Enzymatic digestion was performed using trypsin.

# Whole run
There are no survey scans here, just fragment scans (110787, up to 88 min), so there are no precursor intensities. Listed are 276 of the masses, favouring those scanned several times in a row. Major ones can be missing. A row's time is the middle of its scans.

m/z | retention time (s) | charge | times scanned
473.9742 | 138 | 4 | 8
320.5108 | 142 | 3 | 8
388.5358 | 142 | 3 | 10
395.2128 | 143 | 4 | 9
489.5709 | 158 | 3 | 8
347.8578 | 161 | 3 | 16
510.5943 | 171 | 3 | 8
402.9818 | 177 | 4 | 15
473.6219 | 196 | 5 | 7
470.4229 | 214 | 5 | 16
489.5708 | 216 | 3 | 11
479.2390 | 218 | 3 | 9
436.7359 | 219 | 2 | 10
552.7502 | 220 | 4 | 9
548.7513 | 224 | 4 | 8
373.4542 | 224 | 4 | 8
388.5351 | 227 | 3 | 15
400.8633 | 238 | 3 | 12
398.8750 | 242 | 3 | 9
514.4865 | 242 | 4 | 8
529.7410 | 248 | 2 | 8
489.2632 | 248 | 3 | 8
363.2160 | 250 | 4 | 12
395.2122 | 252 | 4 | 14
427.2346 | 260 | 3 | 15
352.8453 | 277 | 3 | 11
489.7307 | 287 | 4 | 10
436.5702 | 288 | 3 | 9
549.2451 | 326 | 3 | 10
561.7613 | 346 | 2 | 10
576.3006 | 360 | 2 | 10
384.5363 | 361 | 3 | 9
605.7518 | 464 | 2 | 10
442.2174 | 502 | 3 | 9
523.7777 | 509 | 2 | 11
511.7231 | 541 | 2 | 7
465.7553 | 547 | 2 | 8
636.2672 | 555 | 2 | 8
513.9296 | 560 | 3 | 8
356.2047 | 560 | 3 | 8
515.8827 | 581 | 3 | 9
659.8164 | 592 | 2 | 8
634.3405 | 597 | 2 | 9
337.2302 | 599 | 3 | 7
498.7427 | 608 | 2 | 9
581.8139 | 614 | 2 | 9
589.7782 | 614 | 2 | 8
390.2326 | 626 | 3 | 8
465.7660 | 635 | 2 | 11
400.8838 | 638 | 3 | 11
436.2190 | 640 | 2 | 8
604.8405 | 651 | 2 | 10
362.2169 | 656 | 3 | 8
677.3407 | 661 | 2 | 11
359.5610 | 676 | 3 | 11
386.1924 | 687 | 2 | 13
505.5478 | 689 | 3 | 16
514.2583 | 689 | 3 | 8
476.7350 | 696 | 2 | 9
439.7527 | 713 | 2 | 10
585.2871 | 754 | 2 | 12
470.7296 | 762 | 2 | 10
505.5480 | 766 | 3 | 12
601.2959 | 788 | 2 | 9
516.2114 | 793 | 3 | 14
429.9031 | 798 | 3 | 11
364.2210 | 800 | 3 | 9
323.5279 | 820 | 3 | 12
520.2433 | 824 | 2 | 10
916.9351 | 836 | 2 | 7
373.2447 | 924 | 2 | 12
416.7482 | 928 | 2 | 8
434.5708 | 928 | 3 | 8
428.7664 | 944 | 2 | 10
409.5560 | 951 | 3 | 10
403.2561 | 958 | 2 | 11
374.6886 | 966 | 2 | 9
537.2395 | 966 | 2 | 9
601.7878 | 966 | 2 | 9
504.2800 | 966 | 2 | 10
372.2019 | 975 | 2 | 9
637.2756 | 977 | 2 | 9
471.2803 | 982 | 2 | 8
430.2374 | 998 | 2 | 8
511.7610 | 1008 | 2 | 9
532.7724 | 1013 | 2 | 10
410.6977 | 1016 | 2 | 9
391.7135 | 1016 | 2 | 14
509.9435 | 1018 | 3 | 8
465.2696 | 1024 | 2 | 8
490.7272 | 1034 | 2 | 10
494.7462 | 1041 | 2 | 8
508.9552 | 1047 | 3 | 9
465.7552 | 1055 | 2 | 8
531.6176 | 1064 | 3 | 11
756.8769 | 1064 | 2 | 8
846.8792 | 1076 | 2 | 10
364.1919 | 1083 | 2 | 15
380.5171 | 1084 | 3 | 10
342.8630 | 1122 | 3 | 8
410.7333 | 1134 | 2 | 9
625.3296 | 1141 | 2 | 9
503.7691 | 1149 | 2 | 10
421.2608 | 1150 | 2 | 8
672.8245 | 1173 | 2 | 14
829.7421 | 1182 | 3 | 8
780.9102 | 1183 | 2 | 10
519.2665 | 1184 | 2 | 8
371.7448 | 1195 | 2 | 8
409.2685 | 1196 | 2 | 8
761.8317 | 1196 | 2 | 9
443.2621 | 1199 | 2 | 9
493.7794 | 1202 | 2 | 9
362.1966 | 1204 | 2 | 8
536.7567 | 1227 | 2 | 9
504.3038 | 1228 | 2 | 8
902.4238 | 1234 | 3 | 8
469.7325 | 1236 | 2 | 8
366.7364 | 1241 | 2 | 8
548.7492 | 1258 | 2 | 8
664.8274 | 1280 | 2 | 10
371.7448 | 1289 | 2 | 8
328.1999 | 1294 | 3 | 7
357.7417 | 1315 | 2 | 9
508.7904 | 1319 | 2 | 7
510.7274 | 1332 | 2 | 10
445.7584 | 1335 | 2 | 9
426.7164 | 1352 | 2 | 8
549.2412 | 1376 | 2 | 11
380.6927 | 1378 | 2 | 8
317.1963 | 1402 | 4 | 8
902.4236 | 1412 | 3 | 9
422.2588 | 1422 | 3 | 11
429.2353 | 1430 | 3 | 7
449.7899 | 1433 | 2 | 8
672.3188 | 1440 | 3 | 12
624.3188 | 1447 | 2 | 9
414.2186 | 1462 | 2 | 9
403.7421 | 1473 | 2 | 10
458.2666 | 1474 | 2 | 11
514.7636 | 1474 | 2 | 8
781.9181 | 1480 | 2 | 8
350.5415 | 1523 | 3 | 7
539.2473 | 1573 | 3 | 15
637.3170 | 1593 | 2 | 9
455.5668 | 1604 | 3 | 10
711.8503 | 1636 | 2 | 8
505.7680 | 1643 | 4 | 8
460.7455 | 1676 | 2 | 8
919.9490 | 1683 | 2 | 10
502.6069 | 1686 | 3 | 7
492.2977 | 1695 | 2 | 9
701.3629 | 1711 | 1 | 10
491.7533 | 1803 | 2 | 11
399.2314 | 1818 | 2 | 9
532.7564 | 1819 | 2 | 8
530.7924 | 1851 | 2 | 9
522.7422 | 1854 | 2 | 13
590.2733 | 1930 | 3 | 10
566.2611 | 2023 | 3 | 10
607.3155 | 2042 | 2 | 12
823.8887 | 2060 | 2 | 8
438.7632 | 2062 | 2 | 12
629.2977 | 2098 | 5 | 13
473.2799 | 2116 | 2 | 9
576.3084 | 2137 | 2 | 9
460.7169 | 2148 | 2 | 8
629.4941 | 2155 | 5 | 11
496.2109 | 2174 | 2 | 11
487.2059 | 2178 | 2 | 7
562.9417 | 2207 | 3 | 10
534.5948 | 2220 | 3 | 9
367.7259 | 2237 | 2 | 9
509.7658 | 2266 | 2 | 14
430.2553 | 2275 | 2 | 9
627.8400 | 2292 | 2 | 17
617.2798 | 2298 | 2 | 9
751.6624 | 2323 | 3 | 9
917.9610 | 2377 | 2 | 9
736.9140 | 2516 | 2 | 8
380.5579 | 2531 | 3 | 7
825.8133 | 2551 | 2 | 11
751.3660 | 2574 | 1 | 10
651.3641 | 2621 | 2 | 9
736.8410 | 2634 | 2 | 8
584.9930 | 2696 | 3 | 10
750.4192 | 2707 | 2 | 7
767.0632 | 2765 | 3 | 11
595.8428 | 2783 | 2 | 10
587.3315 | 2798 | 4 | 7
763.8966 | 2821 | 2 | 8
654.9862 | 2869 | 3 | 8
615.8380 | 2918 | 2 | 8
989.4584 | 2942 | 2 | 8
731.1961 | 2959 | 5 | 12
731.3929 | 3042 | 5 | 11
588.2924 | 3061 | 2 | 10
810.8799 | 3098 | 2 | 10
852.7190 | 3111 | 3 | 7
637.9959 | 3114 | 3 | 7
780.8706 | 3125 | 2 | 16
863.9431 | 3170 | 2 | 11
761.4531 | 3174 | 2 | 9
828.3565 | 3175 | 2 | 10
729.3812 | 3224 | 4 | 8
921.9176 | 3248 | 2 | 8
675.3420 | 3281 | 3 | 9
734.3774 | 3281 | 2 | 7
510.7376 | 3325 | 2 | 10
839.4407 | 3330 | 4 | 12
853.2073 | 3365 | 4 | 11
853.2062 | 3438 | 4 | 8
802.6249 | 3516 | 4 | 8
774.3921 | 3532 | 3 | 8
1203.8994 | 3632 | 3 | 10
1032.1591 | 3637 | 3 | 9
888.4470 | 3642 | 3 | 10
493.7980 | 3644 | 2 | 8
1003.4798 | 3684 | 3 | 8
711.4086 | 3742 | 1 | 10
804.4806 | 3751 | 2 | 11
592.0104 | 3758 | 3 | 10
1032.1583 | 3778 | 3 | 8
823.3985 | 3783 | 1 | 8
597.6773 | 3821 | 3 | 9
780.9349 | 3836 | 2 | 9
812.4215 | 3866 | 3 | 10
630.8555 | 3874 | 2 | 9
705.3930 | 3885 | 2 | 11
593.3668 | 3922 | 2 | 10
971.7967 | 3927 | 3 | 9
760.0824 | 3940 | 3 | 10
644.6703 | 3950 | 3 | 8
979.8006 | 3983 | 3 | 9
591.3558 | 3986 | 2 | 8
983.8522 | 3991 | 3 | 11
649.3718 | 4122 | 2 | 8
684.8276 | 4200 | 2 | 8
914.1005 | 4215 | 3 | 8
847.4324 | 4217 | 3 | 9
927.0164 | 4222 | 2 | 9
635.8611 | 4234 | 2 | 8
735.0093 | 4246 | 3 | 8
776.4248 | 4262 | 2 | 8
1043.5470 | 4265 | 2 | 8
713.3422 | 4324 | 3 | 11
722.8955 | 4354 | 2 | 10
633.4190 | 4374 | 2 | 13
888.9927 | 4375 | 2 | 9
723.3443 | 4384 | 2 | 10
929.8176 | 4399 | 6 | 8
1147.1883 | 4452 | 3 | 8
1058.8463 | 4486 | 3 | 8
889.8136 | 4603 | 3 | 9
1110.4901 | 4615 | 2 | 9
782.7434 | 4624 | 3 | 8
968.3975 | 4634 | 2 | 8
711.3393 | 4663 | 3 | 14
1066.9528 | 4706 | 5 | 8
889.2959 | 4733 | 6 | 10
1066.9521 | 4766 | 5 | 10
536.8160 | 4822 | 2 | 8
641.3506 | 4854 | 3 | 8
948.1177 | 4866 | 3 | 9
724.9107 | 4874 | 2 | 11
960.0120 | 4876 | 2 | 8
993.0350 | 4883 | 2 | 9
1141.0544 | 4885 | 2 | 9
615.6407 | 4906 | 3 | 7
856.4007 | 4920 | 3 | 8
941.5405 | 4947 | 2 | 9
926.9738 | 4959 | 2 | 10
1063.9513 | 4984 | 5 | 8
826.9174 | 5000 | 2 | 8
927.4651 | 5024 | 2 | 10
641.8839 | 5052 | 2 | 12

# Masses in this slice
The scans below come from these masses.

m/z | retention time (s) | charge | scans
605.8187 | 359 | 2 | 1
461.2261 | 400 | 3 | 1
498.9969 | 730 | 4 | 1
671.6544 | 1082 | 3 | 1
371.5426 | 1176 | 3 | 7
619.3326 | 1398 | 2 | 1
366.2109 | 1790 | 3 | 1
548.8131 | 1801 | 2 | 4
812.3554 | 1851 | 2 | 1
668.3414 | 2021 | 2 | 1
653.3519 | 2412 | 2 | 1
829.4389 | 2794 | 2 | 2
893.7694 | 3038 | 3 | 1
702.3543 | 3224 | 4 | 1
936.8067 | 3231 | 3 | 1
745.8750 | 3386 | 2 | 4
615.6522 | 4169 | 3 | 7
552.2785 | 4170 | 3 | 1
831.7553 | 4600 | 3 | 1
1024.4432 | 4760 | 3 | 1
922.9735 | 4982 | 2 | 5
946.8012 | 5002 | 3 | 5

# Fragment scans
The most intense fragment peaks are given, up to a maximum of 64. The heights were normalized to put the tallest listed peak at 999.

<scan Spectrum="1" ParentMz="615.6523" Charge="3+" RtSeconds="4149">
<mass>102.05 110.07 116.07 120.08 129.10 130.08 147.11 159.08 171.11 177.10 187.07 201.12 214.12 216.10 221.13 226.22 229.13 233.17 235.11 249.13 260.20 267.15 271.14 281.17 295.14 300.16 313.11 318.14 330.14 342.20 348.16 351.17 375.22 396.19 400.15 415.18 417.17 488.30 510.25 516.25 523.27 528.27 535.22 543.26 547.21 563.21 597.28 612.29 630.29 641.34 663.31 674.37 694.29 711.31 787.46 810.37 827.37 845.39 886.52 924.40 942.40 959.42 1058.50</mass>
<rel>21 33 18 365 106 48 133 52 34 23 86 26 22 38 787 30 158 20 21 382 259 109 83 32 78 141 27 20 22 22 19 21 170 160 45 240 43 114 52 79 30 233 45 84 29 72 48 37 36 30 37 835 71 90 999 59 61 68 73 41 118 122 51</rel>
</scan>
Ion assignments:
mz,ion
147.11,y1 +K
260.20,y2 +I
375.22,y3 +D
488.30,y4 +I
674.37,y6 +GE
787.46,y7 +I
886.52,y8 +V
249.13,b2 +TF
396.19,b3 +F
543.26,b4 +F
630.29,b5 +S
959.42,b8 +TNN
1058.50,b9 +V
129.10,y1-H2O
827.37,b7-H2O
942.40,b8-NH3
221.13,a2
171.11,internal-IG
187.07,internal-GE
214.12,internal-NV
216.10,internal-TN
235.11,internal-FS
267.15,internal-FF-CO
295.14,internal-FF
300.16,internal-IGE
330.14,internal-TNN
342.20,internal-IDI
415.18,internal-GEID
417.17,internal-STNN
120.08,imm. F
Possible sequences:
* TFFFSTNNVIGEIDIK (prob. 0.99)

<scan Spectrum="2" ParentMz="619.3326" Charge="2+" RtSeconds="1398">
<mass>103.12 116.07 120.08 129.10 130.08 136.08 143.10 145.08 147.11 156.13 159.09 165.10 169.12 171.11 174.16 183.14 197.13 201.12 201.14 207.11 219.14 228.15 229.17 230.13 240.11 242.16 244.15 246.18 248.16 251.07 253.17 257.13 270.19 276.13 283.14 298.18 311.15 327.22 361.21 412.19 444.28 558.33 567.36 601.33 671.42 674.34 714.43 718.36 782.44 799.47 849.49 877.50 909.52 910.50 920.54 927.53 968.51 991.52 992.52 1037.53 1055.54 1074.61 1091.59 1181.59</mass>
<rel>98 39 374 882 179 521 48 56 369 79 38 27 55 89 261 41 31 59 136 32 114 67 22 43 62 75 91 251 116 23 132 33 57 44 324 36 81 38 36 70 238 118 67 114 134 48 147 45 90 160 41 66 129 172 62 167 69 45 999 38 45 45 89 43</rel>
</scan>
Ion assignments:
mz,ion
147.11,y1 +K
248.16,y2 +T
444.28,y4 +PV
558.33,y5 +N
671.42,y6 +L
799.47,y7 +Q
927.53,y8 +Q
1074.61,y9 +F
782.44,y7-NH3
909.52,y8-H2O
910.50,y8-NH3
283.14,a2
298.18,internal-PVT
120.08,imm. F
136.08,imm. Y
Possible sequences:
* YFQQLNPVTK (prob. 0.99)

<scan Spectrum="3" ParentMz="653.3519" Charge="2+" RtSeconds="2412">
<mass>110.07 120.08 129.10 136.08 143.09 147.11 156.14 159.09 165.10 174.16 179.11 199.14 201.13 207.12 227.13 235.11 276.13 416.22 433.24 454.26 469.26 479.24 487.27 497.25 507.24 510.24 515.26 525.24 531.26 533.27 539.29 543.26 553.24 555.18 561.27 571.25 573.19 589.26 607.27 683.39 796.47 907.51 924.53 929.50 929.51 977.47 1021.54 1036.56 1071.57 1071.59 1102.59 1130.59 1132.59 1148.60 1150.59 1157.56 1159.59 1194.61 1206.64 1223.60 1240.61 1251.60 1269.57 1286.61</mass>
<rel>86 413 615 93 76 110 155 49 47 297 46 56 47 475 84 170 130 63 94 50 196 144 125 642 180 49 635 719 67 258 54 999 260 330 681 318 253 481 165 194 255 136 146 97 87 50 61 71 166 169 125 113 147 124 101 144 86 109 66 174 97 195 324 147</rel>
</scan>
Ion assignments:
mz,ion
147.11,y1 +K
433.24,y4 +QGT
683.39,y6 +IH
796.47,y7 +L
924.53,y8 +Q
1071.59,y9 +F
235.11,b2 +SF
510.24,b4 +FQ
1159.59,b10
129.10,y1-H2O
416.22,y4-NH3
907.51,y8-NH3
454.26,y8-NH3++
207.12,a2
110.07,imm. H
120.08,imm. F
Possible sequences:
* SFFQLIHQGTK (prob. 0.45)
* SFFQLLHQGTK (prob. 0.45)
The sequence fits with Ile and with Leu.

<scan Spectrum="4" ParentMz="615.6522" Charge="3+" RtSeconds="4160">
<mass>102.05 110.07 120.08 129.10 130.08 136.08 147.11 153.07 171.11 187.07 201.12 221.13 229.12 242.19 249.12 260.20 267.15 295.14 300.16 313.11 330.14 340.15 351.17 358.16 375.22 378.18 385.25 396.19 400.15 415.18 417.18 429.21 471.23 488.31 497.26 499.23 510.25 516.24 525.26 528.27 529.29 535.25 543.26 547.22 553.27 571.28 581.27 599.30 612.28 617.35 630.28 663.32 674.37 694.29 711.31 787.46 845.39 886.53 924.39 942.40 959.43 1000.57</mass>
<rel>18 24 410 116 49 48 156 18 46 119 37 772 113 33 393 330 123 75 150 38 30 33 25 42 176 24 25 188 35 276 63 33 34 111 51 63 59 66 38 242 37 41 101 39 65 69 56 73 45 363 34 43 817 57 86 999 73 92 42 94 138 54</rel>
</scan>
The same precursor as scan 1 and at about the same time. The peaks in common include scan 1's b8, y1, y2, y3, y4, y6, y7 and y8.
Ion assignments:
mz,ion
147.11,y1 +K
260.20,y2 +I
375.22,y3 +D
488.31,y4 +I
617.35,y5 +E
674.37,y6 +G
787.46,y7 +I
886.53,y8 +V
1000.57,y9 +N
249.12,b2 +TF
396.19,b3 +F
543.26,b4 +F
845.39,b7 +STN
959.43,b8 +N
129.10,y1-H2O
242.19,y2-H2O
378.18,b3-H2O
612.28,b5-H2O
942.40,b8-NH3
221.13,a2
171.11,internal-IG
187.07,internal-GE
201.12,internal-ID-CO
229.12,internal-ID
267.15,internal-FF-CO
295.14,internal-FF
300.16,internal-IGE
330.14,internal-TNN
340.15,internal-EID-H2O
358.16,internal-EID
415.18,internal-GEID
417.18,internal-STNN
429.21,internal-TNNV
120.08,imm. F
Possible sequences:
* TFFFSTNNVIGEIDIK (prob. 0.99)

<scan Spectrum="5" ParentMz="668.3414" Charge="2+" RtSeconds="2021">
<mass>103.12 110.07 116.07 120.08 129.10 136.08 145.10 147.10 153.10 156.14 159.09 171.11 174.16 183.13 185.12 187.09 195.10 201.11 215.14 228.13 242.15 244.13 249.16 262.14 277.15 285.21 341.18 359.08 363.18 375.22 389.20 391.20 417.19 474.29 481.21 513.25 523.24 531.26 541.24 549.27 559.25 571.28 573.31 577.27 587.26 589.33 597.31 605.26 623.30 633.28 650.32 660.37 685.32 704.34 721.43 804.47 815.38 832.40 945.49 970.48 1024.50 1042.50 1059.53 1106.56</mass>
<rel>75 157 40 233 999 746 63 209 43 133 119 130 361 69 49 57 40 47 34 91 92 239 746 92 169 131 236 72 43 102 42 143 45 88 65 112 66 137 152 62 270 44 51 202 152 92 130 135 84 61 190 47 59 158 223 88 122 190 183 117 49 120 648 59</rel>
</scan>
Ion assignments:
mz,ion
262.14,y2 +DK
375.22,y3 +I
474.29,y4 +V
589.33,y5 +D
704.34,y6 +D
832.40,y7 +Q
945.49,y8 +L
1059.53,y9 +N
277.15,b2 +YI
391.20,b3 +N
129.10,y1-H2O
244.13,y2-H2O
815.38,y7-NH3
1042.50,y9-NH3
249.16,a2
136.08,imm. Y
Possible sequences:
* YINLQDDVIDK (prob. 0.99)

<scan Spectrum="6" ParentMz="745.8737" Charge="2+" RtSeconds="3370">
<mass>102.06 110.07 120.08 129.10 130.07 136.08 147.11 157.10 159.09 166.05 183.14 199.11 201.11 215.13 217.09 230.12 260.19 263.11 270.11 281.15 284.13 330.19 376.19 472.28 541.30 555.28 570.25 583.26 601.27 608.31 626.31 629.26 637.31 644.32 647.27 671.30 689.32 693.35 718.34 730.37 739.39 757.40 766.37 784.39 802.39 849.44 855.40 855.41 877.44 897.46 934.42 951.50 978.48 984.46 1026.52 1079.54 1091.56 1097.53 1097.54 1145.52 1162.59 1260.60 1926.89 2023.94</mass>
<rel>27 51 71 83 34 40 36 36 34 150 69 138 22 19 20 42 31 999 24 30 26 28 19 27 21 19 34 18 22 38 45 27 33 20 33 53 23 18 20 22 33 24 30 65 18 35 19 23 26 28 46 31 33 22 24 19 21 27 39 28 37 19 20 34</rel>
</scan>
Ion assignments:
mz,ion
166.05,y1 +M(ox)
263.11,y2 +P
376.19,y3 +I
689.32,b8
802.39,b9 +I
199.11,y2-CH4SO
570.25,b7-H2O
671.30,b8-H2O
784.39,b9-H2O
897.46,b10-H2O
1026.52,b11-H2O
1097.54,b12-H2O
102.06,imm. E
Possible sequences:
* GTEATGATILEAIPM(ox) (prob. 0.75)
* GTEATGATILEAIP(ox)M (prob. 0.10)
Localization is not certain.

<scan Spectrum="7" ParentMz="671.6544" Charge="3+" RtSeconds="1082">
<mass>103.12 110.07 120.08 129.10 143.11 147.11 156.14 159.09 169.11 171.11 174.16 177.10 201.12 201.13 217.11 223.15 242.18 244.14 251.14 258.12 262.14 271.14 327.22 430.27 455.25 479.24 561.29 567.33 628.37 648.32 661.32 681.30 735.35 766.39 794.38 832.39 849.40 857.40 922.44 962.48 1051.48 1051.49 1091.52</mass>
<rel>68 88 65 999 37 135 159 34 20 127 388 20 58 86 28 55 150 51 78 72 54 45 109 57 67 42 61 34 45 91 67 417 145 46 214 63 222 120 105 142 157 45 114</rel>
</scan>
Ion assignments:
mz,ion
262.14,y2 +DK
561.29,y5 +GEL
648.32,y6 +S
735.35,y7 +S
849.40,y8 +N
962.48,y9 +L
1091.52,y10 +E
479.24,b5
681.30,b7 +SD
794.38,b8 +L
922.44,b9 +Q
1051.48,b10 +E
129.10,y1-H2O
110.07,imm. H
Possible sequences:
* HIGGNSDLQELNSSGELDK (prob. 0.99)

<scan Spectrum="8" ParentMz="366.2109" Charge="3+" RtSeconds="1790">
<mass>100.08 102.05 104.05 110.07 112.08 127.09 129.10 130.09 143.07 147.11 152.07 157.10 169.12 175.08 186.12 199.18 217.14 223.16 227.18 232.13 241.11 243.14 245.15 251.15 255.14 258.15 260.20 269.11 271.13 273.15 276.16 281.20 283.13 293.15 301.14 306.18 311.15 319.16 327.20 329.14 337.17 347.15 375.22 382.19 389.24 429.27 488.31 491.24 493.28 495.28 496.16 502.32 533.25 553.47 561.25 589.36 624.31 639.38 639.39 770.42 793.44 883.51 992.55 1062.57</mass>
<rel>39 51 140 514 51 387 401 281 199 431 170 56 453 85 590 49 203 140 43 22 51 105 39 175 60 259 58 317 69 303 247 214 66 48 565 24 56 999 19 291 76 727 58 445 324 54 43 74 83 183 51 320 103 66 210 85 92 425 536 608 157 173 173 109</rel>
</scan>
Ion assignments:
mz,ion
147.11,y1 +K
276.16,y2 +E
389.24,y3 +I
502.32,y4 +I
639.38,y5 +H
770.42,y6 +M
883.51,y7 +L
327.20,b3 +NVL
129.10,y1-H2O
130.09,y1-NH3
258.15,y2-H2O
186.12,a2
382.19,internal-LMH
493.28,internal-HIIE
495.28,internal-LMHI
102.05,imm. E
104.05,imm. M
Possible sequences:
* NVLMHIIEK (prob. 0.99)

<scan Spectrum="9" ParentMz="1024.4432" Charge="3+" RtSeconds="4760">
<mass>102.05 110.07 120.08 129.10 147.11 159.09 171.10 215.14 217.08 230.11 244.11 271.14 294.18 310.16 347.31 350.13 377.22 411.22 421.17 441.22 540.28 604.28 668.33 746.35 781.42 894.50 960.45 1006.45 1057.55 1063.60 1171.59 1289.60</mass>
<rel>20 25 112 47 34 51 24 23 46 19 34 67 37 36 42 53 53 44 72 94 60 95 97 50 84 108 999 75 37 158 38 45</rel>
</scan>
Ion assignments:
mz,ion
147.11,y1 +K
411.22,y3 +TY
668.33,y5 +EQ
781.42,y6 +I
894.50,y7 +L
1057.55,y8 +Y
1171.59,y9 +N
217.08,b2 +TD
129.10,y1-H2O
350.13,internal-EYG
102.05,imm. E
120.08,imm. F
Possible sequences:
* TDSEYGFFDTAFENEM(ox)NYLIEQTYK (prob. 0.90)

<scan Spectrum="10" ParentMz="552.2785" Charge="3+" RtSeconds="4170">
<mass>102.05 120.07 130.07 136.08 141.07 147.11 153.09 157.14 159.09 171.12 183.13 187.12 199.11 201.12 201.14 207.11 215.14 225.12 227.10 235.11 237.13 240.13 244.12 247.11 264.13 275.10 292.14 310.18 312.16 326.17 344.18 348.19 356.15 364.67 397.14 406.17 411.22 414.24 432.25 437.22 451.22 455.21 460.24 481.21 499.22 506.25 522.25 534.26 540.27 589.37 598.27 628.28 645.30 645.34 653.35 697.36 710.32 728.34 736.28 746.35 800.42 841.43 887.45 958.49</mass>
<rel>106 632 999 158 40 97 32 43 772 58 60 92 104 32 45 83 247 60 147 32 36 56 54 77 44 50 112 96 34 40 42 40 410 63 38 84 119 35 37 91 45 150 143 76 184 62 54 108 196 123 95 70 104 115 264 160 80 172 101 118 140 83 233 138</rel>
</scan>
Ion assignments:
mz,ion
147.11,y1 +K
310.18,y2 +Y
411.22,y3 +T
540.27,y4 +E
653.35,y5 +L
800.42,y6 +F
887.45,y7 +S
958.49,y8 +A
598.27,b5
522.25,y4-H2O
225.12,b2-H2O
451.22,b4-H2O
102.05,a1
215.14,a2
326.17,internal-LET-H2O
344.18,internal-LET
348.19,internal-SFL
356.15,internal-PEE
136.08,imm. Y
Possible sequences:
* ELPEEVASFLETYK (prob. 0.99)

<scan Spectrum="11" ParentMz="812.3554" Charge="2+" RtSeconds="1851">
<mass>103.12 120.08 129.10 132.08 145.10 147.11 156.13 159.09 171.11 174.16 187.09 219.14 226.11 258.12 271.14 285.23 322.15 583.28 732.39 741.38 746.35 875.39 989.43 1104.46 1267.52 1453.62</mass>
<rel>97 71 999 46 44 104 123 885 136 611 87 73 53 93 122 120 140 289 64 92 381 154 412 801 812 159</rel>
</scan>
Ion assignments:
mz,ion
583.28,y5
746.35,y6 +Y
875.39,y7 +E
989.43,y8 +N
1104.46,y9 +D
1267.52,y10 +Y
1453.62,y11 +W
171.11,b2 +VA
258.12,internal-AW
159.09,imm. W
Possible sequences:
* VAWYDNEYGYSTR (prob. 0.99)

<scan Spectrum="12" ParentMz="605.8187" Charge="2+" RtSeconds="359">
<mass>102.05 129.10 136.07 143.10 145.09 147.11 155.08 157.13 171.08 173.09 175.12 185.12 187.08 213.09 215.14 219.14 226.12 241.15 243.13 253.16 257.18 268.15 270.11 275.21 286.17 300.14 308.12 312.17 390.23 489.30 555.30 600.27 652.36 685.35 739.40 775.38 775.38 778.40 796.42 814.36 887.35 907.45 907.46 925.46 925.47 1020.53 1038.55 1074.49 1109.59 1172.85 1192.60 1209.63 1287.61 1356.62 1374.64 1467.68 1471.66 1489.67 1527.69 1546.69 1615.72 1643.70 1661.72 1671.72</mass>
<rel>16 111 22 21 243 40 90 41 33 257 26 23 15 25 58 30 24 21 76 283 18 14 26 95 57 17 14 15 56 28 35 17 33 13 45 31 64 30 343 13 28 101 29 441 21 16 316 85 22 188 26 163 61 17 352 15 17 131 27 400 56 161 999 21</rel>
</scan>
Ion assignments:
mz,ion
275.21,y2 +KK
390.23,y3 +D
489.30,y4 +V
652.36,y5 +Y
739.40,y6 +S
796.42,y7 +G
925.46,y8 +E
1038.55,y9 +I
1109.59,y10 +A
555.30,y10++
173.09,b2 +TA
286.17,b3 +I
778.40,y7-H2O
907.45,y8-H2O
1020.53,y9-H2O
155.08,b2-H2O
145.09,a2
308.12,internal-GSY
Possible sequences:
* TAIEGSYVDKK (prob. 0.99)

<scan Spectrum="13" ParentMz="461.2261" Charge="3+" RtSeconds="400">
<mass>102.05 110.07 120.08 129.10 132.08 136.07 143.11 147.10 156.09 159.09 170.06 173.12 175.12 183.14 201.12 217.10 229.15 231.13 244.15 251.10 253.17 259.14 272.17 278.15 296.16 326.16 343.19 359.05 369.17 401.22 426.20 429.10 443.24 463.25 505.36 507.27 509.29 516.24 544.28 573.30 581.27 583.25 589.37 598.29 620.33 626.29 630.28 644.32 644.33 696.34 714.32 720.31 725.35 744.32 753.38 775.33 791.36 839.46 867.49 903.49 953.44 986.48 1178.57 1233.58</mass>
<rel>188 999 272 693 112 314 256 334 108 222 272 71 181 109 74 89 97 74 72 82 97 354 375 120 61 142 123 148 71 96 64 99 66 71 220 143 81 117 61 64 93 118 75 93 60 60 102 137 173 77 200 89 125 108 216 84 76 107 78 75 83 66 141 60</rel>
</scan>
Ion assignments:
mz,ion
175.12,y1 +R
272.17,y2 +P
401.22,y3 +E
516.24,y4 +D
630.28,y5 +N
744.32,y6 +N
598.29,y10++
343.19,b2 +WR
1178.57,y10-NH3
326.16,b2-NH3
620.33,b5-H2O
102.05,imm. E
159.09,imm. W
Possible sequences:
* WRPPTNNDEPR (prob. 0.99)

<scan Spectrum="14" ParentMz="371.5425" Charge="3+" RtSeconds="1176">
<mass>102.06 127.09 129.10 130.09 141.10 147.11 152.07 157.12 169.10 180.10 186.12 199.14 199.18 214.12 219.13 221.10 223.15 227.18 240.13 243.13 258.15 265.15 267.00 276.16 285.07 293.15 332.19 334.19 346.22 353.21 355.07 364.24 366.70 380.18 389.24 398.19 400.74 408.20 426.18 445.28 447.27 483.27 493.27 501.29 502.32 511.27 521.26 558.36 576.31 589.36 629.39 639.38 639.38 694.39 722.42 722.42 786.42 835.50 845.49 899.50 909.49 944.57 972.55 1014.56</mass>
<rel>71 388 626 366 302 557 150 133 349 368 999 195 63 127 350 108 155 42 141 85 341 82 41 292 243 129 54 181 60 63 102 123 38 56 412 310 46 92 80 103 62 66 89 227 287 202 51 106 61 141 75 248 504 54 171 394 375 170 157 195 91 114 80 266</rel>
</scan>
Against scan 8, the neutral mass is about 15.99 Da heavier. The peaks in common include scan 8's y1, y2, y3, y4 and y5. Shifted by that mass: scan 8's y6 to 786.42, y7 to 899.50.
Ion assignments:
mz,ion
147.11,y1 +K
276.16,y2 +E
389.24,y3 +I
502.32,y4 +I
639.38,y5 +H
786.42,y6 +M(ox)
899.50,y7 +L
214.12,b2 +NV
129.10,y1-H2O
130.09,y1-NH3
258.15,y2-H2O
722.42,y6-CH4SO
835.50,y7-CH4SO
186.12,a2
364.24,internal-HII
398.19,internal-LM(ox)H
511.27,internal-LM(ox)HI
102.06,imm. E
Possible sequences:
* NVLM(ox)HIIEK (prob. 0.99)

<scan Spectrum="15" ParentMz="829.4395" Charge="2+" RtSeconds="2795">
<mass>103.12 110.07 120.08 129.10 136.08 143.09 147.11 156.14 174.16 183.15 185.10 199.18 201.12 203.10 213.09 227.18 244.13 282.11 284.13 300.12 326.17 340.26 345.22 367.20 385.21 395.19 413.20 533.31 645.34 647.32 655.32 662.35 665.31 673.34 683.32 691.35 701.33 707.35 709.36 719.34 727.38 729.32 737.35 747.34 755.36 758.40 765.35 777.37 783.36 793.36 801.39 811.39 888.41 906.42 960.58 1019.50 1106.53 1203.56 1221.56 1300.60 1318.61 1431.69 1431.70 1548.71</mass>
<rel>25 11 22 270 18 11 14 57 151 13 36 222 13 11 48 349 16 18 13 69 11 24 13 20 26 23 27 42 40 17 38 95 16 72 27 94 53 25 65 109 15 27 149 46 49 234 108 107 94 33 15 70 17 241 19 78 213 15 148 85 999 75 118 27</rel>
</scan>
Ion assignments:
mz,ion
345.22,y3 +GLR
533.31,y5 +ST
662.35,y6 +E
777.37,y7 +D
906.42,y8 +E
1019.50,y9 +I
1106.53,y10 +S
1221.56,y11 +D
1318.61,y12 +P
1431.70,y13 +L
227.18,b2 +IL
340.26,b3 +L
888.41,y8-H2O
1203.56,y11-H2O
1300.60,y12-H2O
707.35,y13-H2O++
199.18,a2
213.09,internal-PD
282.11,internal-PDS-H2O
300.12,internal-PDS
326.17,internal-LPD
413.20,internal-LPDS
Possible sequences:
* ILLPDSIEDESTGLR (prob. 0.99)

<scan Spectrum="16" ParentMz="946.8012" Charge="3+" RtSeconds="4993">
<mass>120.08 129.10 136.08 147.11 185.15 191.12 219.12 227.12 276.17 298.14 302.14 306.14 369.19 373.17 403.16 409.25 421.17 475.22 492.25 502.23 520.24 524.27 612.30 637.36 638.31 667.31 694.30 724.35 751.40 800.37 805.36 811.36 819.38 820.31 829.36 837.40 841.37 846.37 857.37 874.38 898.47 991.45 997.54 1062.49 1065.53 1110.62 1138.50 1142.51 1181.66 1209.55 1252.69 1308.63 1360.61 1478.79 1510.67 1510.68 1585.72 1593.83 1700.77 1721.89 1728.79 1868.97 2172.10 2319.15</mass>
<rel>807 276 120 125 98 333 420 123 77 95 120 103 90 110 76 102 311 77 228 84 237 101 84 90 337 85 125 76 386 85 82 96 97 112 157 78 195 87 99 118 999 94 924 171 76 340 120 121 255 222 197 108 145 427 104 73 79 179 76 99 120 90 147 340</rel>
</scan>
Ion assignments:
mz,ion
147.11,y1 +K
409.25,y3 +YV
524.27,y4 +D
638.31,y5 +N
751.40,y6 +I
898.47,y7 +F
997.54,y8 +V
1110.62,y9 +I
1181.66,y10 +A
1252.69,y11 +A
1478.79,y13 +PE
1593.83,y14 +D
1721.89,y15 +K
1868.97,y16 +F
2172.10,y19 +STN(deam)
2319.15,y20 +F
306.14,b3 +FAS
421.17,b4 +D
520.24,b5 +V
667.31,b6 +F
1360.61,b12
829.36,b15++ +PEA
1728.79,b16 +A
129.10,y1-H2O
403.16,b4-H2O
502.23,b5-H2O
191.12,a2
492.25,a5
1700.77,a16
276.17,internal-FK
298.14,internal-PEA
302.14,internal-SDV
373.17,internal-ASDV
120.08,imm. F
136.08,imm. Y
Possible sequences:
* FASDVFSTN(deam)FKDPEAAIVFINDYVK (prob. 0.90)

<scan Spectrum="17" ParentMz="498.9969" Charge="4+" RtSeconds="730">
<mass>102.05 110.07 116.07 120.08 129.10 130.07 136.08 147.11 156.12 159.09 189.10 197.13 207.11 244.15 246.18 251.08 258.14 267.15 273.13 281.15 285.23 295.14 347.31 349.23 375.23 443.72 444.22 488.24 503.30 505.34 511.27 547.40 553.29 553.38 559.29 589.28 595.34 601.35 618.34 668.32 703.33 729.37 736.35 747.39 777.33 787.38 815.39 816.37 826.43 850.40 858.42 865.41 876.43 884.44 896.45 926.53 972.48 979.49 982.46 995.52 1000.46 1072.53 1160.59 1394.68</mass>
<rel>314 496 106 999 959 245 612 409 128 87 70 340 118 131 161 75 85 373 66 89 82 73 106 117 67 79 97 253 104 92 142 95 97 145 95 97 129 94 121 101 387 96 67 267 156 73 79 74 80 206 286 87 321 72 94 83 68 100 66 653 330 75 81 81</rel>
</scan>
Ion assignments:
mz,ion
246.18,y2 +VK
375.23,y3 +E
618.34,y5 +DK
747.39,y6 +E
876.43,y7 +E
1160.59,y10 +ANV
1394.68,y12 +SF
858.42,y7-H2O
444.22,b4-H2O
668.32,b6-H2O
815.39,b7-H2O
816.37,b7-NH3
443.72,b8-H2O++
1000.46,b9-H2O
102.05,imm. E
110.07,imm. H
120.08,imm. F
136.08,imm. Y
Possible sequences:
* QLYGHSFANVEEDKEVK (prob. 0.90)

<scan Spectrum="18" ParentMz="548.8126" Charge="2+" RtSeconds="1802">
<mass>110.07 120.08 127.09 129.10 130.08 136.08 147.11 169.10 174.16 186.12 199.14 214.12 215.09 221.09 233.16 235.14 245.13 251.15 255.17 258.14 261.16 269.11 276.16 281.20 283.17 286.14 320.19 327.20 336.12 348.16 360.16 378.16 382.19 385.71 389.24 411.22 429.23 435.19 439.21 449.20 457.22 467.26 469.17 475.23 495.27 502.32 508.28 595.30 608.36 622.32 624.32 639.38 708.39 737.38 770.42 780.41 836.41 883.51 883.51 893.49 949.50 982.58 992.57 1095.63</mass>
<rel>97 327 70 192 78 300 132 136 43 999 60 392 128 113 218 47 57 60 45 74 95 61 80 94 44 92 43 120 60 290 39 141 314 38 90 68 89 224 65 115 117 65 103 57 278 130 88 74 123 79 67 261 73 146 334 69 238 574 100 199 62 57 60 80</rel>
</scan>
The same neutral mass as scan 8, in a different charge state and at about the same time. Shared peaks include scan 8's b3, y1, y2, y3, y4, y5, y6 and y7.
Ion assignments:
mz,ion
147.11,y1 +K
276.16,y2 +E
389.24,y3 +I
502.32,y4 +I
639.38,y5 +H
320.19,y5++
770.42,y6 +M
385.71,y6++
883.51,y7 +L
982.58,y8 +V
214.12,b2 +NV
327.20,b3 +L
595.30,b5 +MH
708.39,b6 +I
129.10,y1-H2O
258.14,y2-H2O
186.12,a2
382.19,internal-LMH
110.07,imm. H
Possible sequences:
* NVLMHIIEK (prob. 0.99)

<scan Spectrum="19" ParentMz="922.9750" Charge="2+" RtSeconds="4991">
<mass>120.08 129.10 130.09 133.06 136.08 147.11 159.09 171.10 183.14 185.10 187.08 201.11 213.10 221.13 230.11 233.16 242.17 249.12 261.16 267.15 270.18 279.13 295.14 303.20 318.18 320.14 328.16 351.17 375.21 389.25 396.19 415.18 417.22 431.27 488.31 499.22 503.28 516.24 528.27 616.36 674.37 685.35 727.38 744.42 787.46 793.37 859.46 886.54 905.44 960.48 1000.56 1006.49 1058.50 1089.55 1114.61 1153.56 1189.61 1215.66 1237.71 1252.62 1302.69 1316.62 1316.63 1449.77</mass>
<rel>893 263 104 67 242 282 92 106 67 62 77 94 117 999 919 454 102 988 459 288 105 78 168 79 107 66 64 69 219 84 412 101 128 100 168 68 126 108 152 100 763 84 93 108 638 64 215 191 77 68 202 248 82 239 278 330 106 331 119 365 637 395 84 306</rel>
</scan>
The same neutral mass as scan 1, at another charge, but 14 min later. The peaks in common include that scan's b2, b3, b9, y4, y6, y7 and y8.
Ion assignments:
mz,ion
488.31,y4
674.37,y6 +GE
787.46,y7 +I
886.54,y8 +V
1000.56,y9 +N
1114.61,y10 +N
1215.66,y11 +T
1302.69,y12 +S
1449.77,y13 +F
249.12,b2 +TF
396.19,b3 +F
1058.50,b9
130.09,y1-NH3
1153.56,b10-H2O
221.13,a2
267.15,internal-FF-CO
270.18,internal-VIG
295.14,internal-FF
328.16,internal-NNV
415.18,internal-GEID
120.08,imm. F
Possible sequences:
* TFFFSTNNVIGEIDIK (prob. 0.99)

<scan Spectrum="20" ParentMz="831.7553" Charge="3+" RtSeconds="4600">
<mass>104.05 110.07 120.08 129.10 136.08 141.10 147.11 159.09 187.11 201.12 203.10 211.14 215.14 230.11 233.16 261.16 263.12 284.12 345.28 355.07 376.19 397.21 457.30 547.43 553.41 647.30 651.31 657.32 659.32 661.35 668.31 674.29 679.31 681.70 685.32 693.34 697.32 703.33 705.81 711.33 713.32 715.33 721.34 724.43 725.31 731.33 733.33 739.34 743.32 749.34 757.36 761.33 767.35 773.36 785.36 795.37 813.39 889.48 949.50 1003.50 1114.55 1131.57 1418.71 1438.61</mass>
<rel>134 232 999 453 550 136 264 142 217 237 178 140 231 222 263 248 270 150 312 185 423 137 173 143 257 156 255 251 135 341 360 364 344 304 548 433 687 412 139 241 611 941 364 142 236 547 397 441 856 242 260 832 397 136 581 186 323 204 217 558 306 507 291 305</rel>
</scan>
Ion assignments:
mz,ion
147.11,y1 +K
661.35,y6
889.48,y8 +DL
1003.50,y9 +N
1418.71,y13
261.16,b2 +LF
376.19,b3 +D
1131.57,b11
129.10,y1-H2O
1114.55,b11-NH3
233.16,a2
104.05,imm. M
120.08,imm. F
Possible sequences:
* LFDVIGNPAFGMVQNDLTGNIEK as its M+1 isotope (prob. 0.90)

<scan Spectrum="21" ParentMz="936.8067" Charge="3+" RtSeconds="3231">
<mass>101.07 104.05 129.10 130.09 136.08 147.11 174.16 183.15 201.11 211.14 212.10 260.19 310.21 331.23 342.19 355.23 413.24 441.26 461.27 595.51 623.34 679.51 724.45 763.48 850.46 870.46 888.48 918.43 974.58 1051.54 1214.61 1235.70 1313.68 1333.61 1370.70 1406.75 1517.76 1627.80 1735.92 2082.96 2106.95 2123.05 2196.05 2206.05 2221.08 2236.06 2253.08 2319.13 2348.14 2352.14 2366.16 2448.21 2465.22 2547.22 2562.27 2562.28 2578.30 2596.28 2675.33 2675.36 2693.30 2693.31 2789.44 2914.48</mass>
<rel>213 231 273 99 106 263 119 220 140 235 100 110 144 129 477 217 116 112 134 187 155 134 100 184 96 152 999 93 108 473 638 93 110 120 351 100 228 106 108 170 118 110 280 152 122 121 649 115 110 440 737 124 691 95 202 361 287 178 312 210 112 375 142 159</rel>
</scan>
Ion assignments:
mz,ion
147.11,y1 +K
331.23,y3 +AI
623.34,y5 +YE
2196.05,y19
2366.16,y21 +GL
2465.22,y22 +V
2578.30,y23 +L
2675.36,y24 +P
342.19,b3 +MPL
441.26,b4 +V
2547.22,b23
130.09,y1-NH3
2348.14,y21-H2O
2448.21,y22-NH3
201.11,a2
310.21,internal-PLV
355.23,internal-KIP(ox)
101.07,imm. Q
104.05,imm. M
136.08,imm. Y
Possible sequences:
* MPLVGLGCWKIP(ox)NEVCAEQVYEAIK as its M+2 isotope (prob. 0.40)
* MPLVGLGCW(ox)KIPNEVCAEQVYEAIK as its M+2 isotope (prob. 0.10)
Localization is not certain.

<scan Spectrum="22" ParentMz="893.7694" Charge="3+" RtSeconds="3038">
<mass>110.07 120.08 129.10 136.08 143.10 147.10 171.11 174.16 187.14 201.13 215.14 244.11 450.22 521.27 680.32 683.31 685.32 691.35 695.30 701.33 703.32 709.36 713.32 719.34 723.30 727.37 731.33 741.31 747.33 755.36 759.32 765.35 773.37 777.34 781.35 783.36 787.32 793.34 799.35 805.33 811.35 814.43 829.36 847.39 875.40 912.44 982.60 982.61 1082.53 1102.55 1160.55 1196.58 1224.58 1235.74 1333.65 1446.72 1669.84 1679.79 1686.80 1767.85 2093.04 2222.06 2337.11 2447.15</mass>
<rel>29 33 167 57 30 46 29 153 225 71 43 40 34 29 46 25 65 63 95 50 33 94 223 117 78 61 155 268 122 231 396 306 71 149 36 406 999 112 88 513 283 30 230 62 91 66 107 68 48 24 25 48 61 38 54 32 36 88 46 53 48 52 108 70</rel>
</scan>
Ion assignments:
mz,ion
450.22,y4
799.35,y7 +GYE
912.44,y8 +L
1082.53,y10 +GI
1196.58,y11 +N
1333.65,y12 +H
1446.72,y13 +L
2093.04,y18
2222.06,y19 +E
2337.11,y20 +D
215.14,b2 +TL
1767.85,b15
129.10,y1-H2O
1669.84,y15-H2O
1102.55,y19-H2O++
1160.55,y20-NH3++
2447.15,y21-H2O
1224.58,y21-NH3++
683.31,b6-H2O
110.07,imm. H
136.08,imm. Y
Possible sequences:
* TLQDENYQQLLHNGILGYETSDK (prob. 0.90)

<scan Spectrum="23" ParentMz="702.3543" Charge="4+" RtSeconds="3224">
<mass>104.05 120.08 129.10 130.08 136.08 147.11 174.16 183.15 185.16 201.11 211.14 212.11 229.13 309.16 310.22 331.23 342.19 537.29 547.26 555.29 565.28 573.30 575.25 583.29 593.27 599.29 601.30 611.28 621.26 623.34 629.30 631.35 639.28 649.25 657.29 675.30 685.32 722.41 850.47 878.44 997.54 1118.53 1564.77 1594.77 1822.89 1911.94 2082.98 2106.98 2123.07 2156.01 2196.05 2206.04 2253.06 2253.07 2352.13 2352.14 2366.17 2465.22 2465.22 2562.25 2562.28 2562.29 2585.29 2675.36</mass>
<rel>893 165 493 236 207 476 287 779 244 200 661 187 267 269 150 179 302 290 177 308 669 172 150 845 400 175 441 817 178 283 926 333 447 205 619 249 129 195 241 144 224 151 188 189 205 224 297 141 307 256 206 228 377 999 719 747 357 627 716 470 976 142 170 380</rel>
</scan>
Ion assignments:
mz,ion
147.11,y1 +K
331.23,y3 +AI
623.34,y5 +YE
722.41,y6 +V
850.47,y7 +Q
2196.05,y19
2366.17,y21 +GL
2465.22,y22 +V
2675.36,y24 +PL
342.19,b3 +MPL
129.10,y1-H2O
104.05,imm. M
136.08,imm. Y
Possible sequences:
* MPLVGLGCWKIP(ox)NEVCAEQVYEAIK (prob. 0.25)
* MPLVGLGCW(ox)KIPNEVCAEQVYEAIK (prob. 0.05)
Localization is not certain.

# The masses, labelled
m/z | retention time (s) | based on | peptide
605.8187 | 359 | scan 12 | TAIEGSYVDKK
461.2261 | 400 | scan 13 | WRPPTNNDEPR
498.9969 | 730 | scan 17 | QLYGHSFANVEEDKEVK
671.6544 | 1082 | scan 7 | HIGGNSDLQELNSSGELDK
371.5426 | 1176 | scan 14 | NVLM(ox)HIIEK
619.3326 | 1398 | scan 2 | YFQQLNPVTK
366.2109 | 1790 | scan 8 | NVLMHIIEK
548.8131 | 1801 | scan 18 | NVLMHIIEK
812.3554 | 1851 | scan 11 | VAWYDNEYGYSTR
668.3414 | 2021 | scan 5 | YINLQDDVIDK
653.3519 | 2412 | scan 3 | SFFQLIHQGTK (I or L uncertain)
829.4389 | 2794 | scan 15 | ILLPDSIEDESTGLR
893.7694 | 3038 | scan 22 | TLQDENYQQLLHNGILGYETSDK
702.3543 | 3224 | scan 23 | MPLVGLGCWKIP(ox)NEVCAEQVYEAIK (only a guess)
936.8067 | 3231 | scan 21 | MPLVGLGCWKIP(ox)NEVCAEQVYEAIK as its M+2 isotope (only a guess)
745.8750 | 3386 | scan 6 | GTEATGATILEAIPM(ox) (site uncertain)
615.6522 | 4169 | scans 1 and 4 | TFFFSTNNVIGEIDIK
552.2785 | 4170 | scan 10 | ELPEEVASFLETYK
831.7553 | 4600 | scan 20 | LFDVIGNPAFGMVQNDLTGNIEK as its M+1 isotope
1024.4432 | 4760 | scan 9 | TDSEYGFFDTAFENEM(ox)NYLIEQTYK
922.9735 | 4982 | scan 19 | TFFFSTNNVIGEIDIK
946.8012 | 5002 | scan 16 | FASDVFSTN(deam)FKDPEAAIVFINDYVK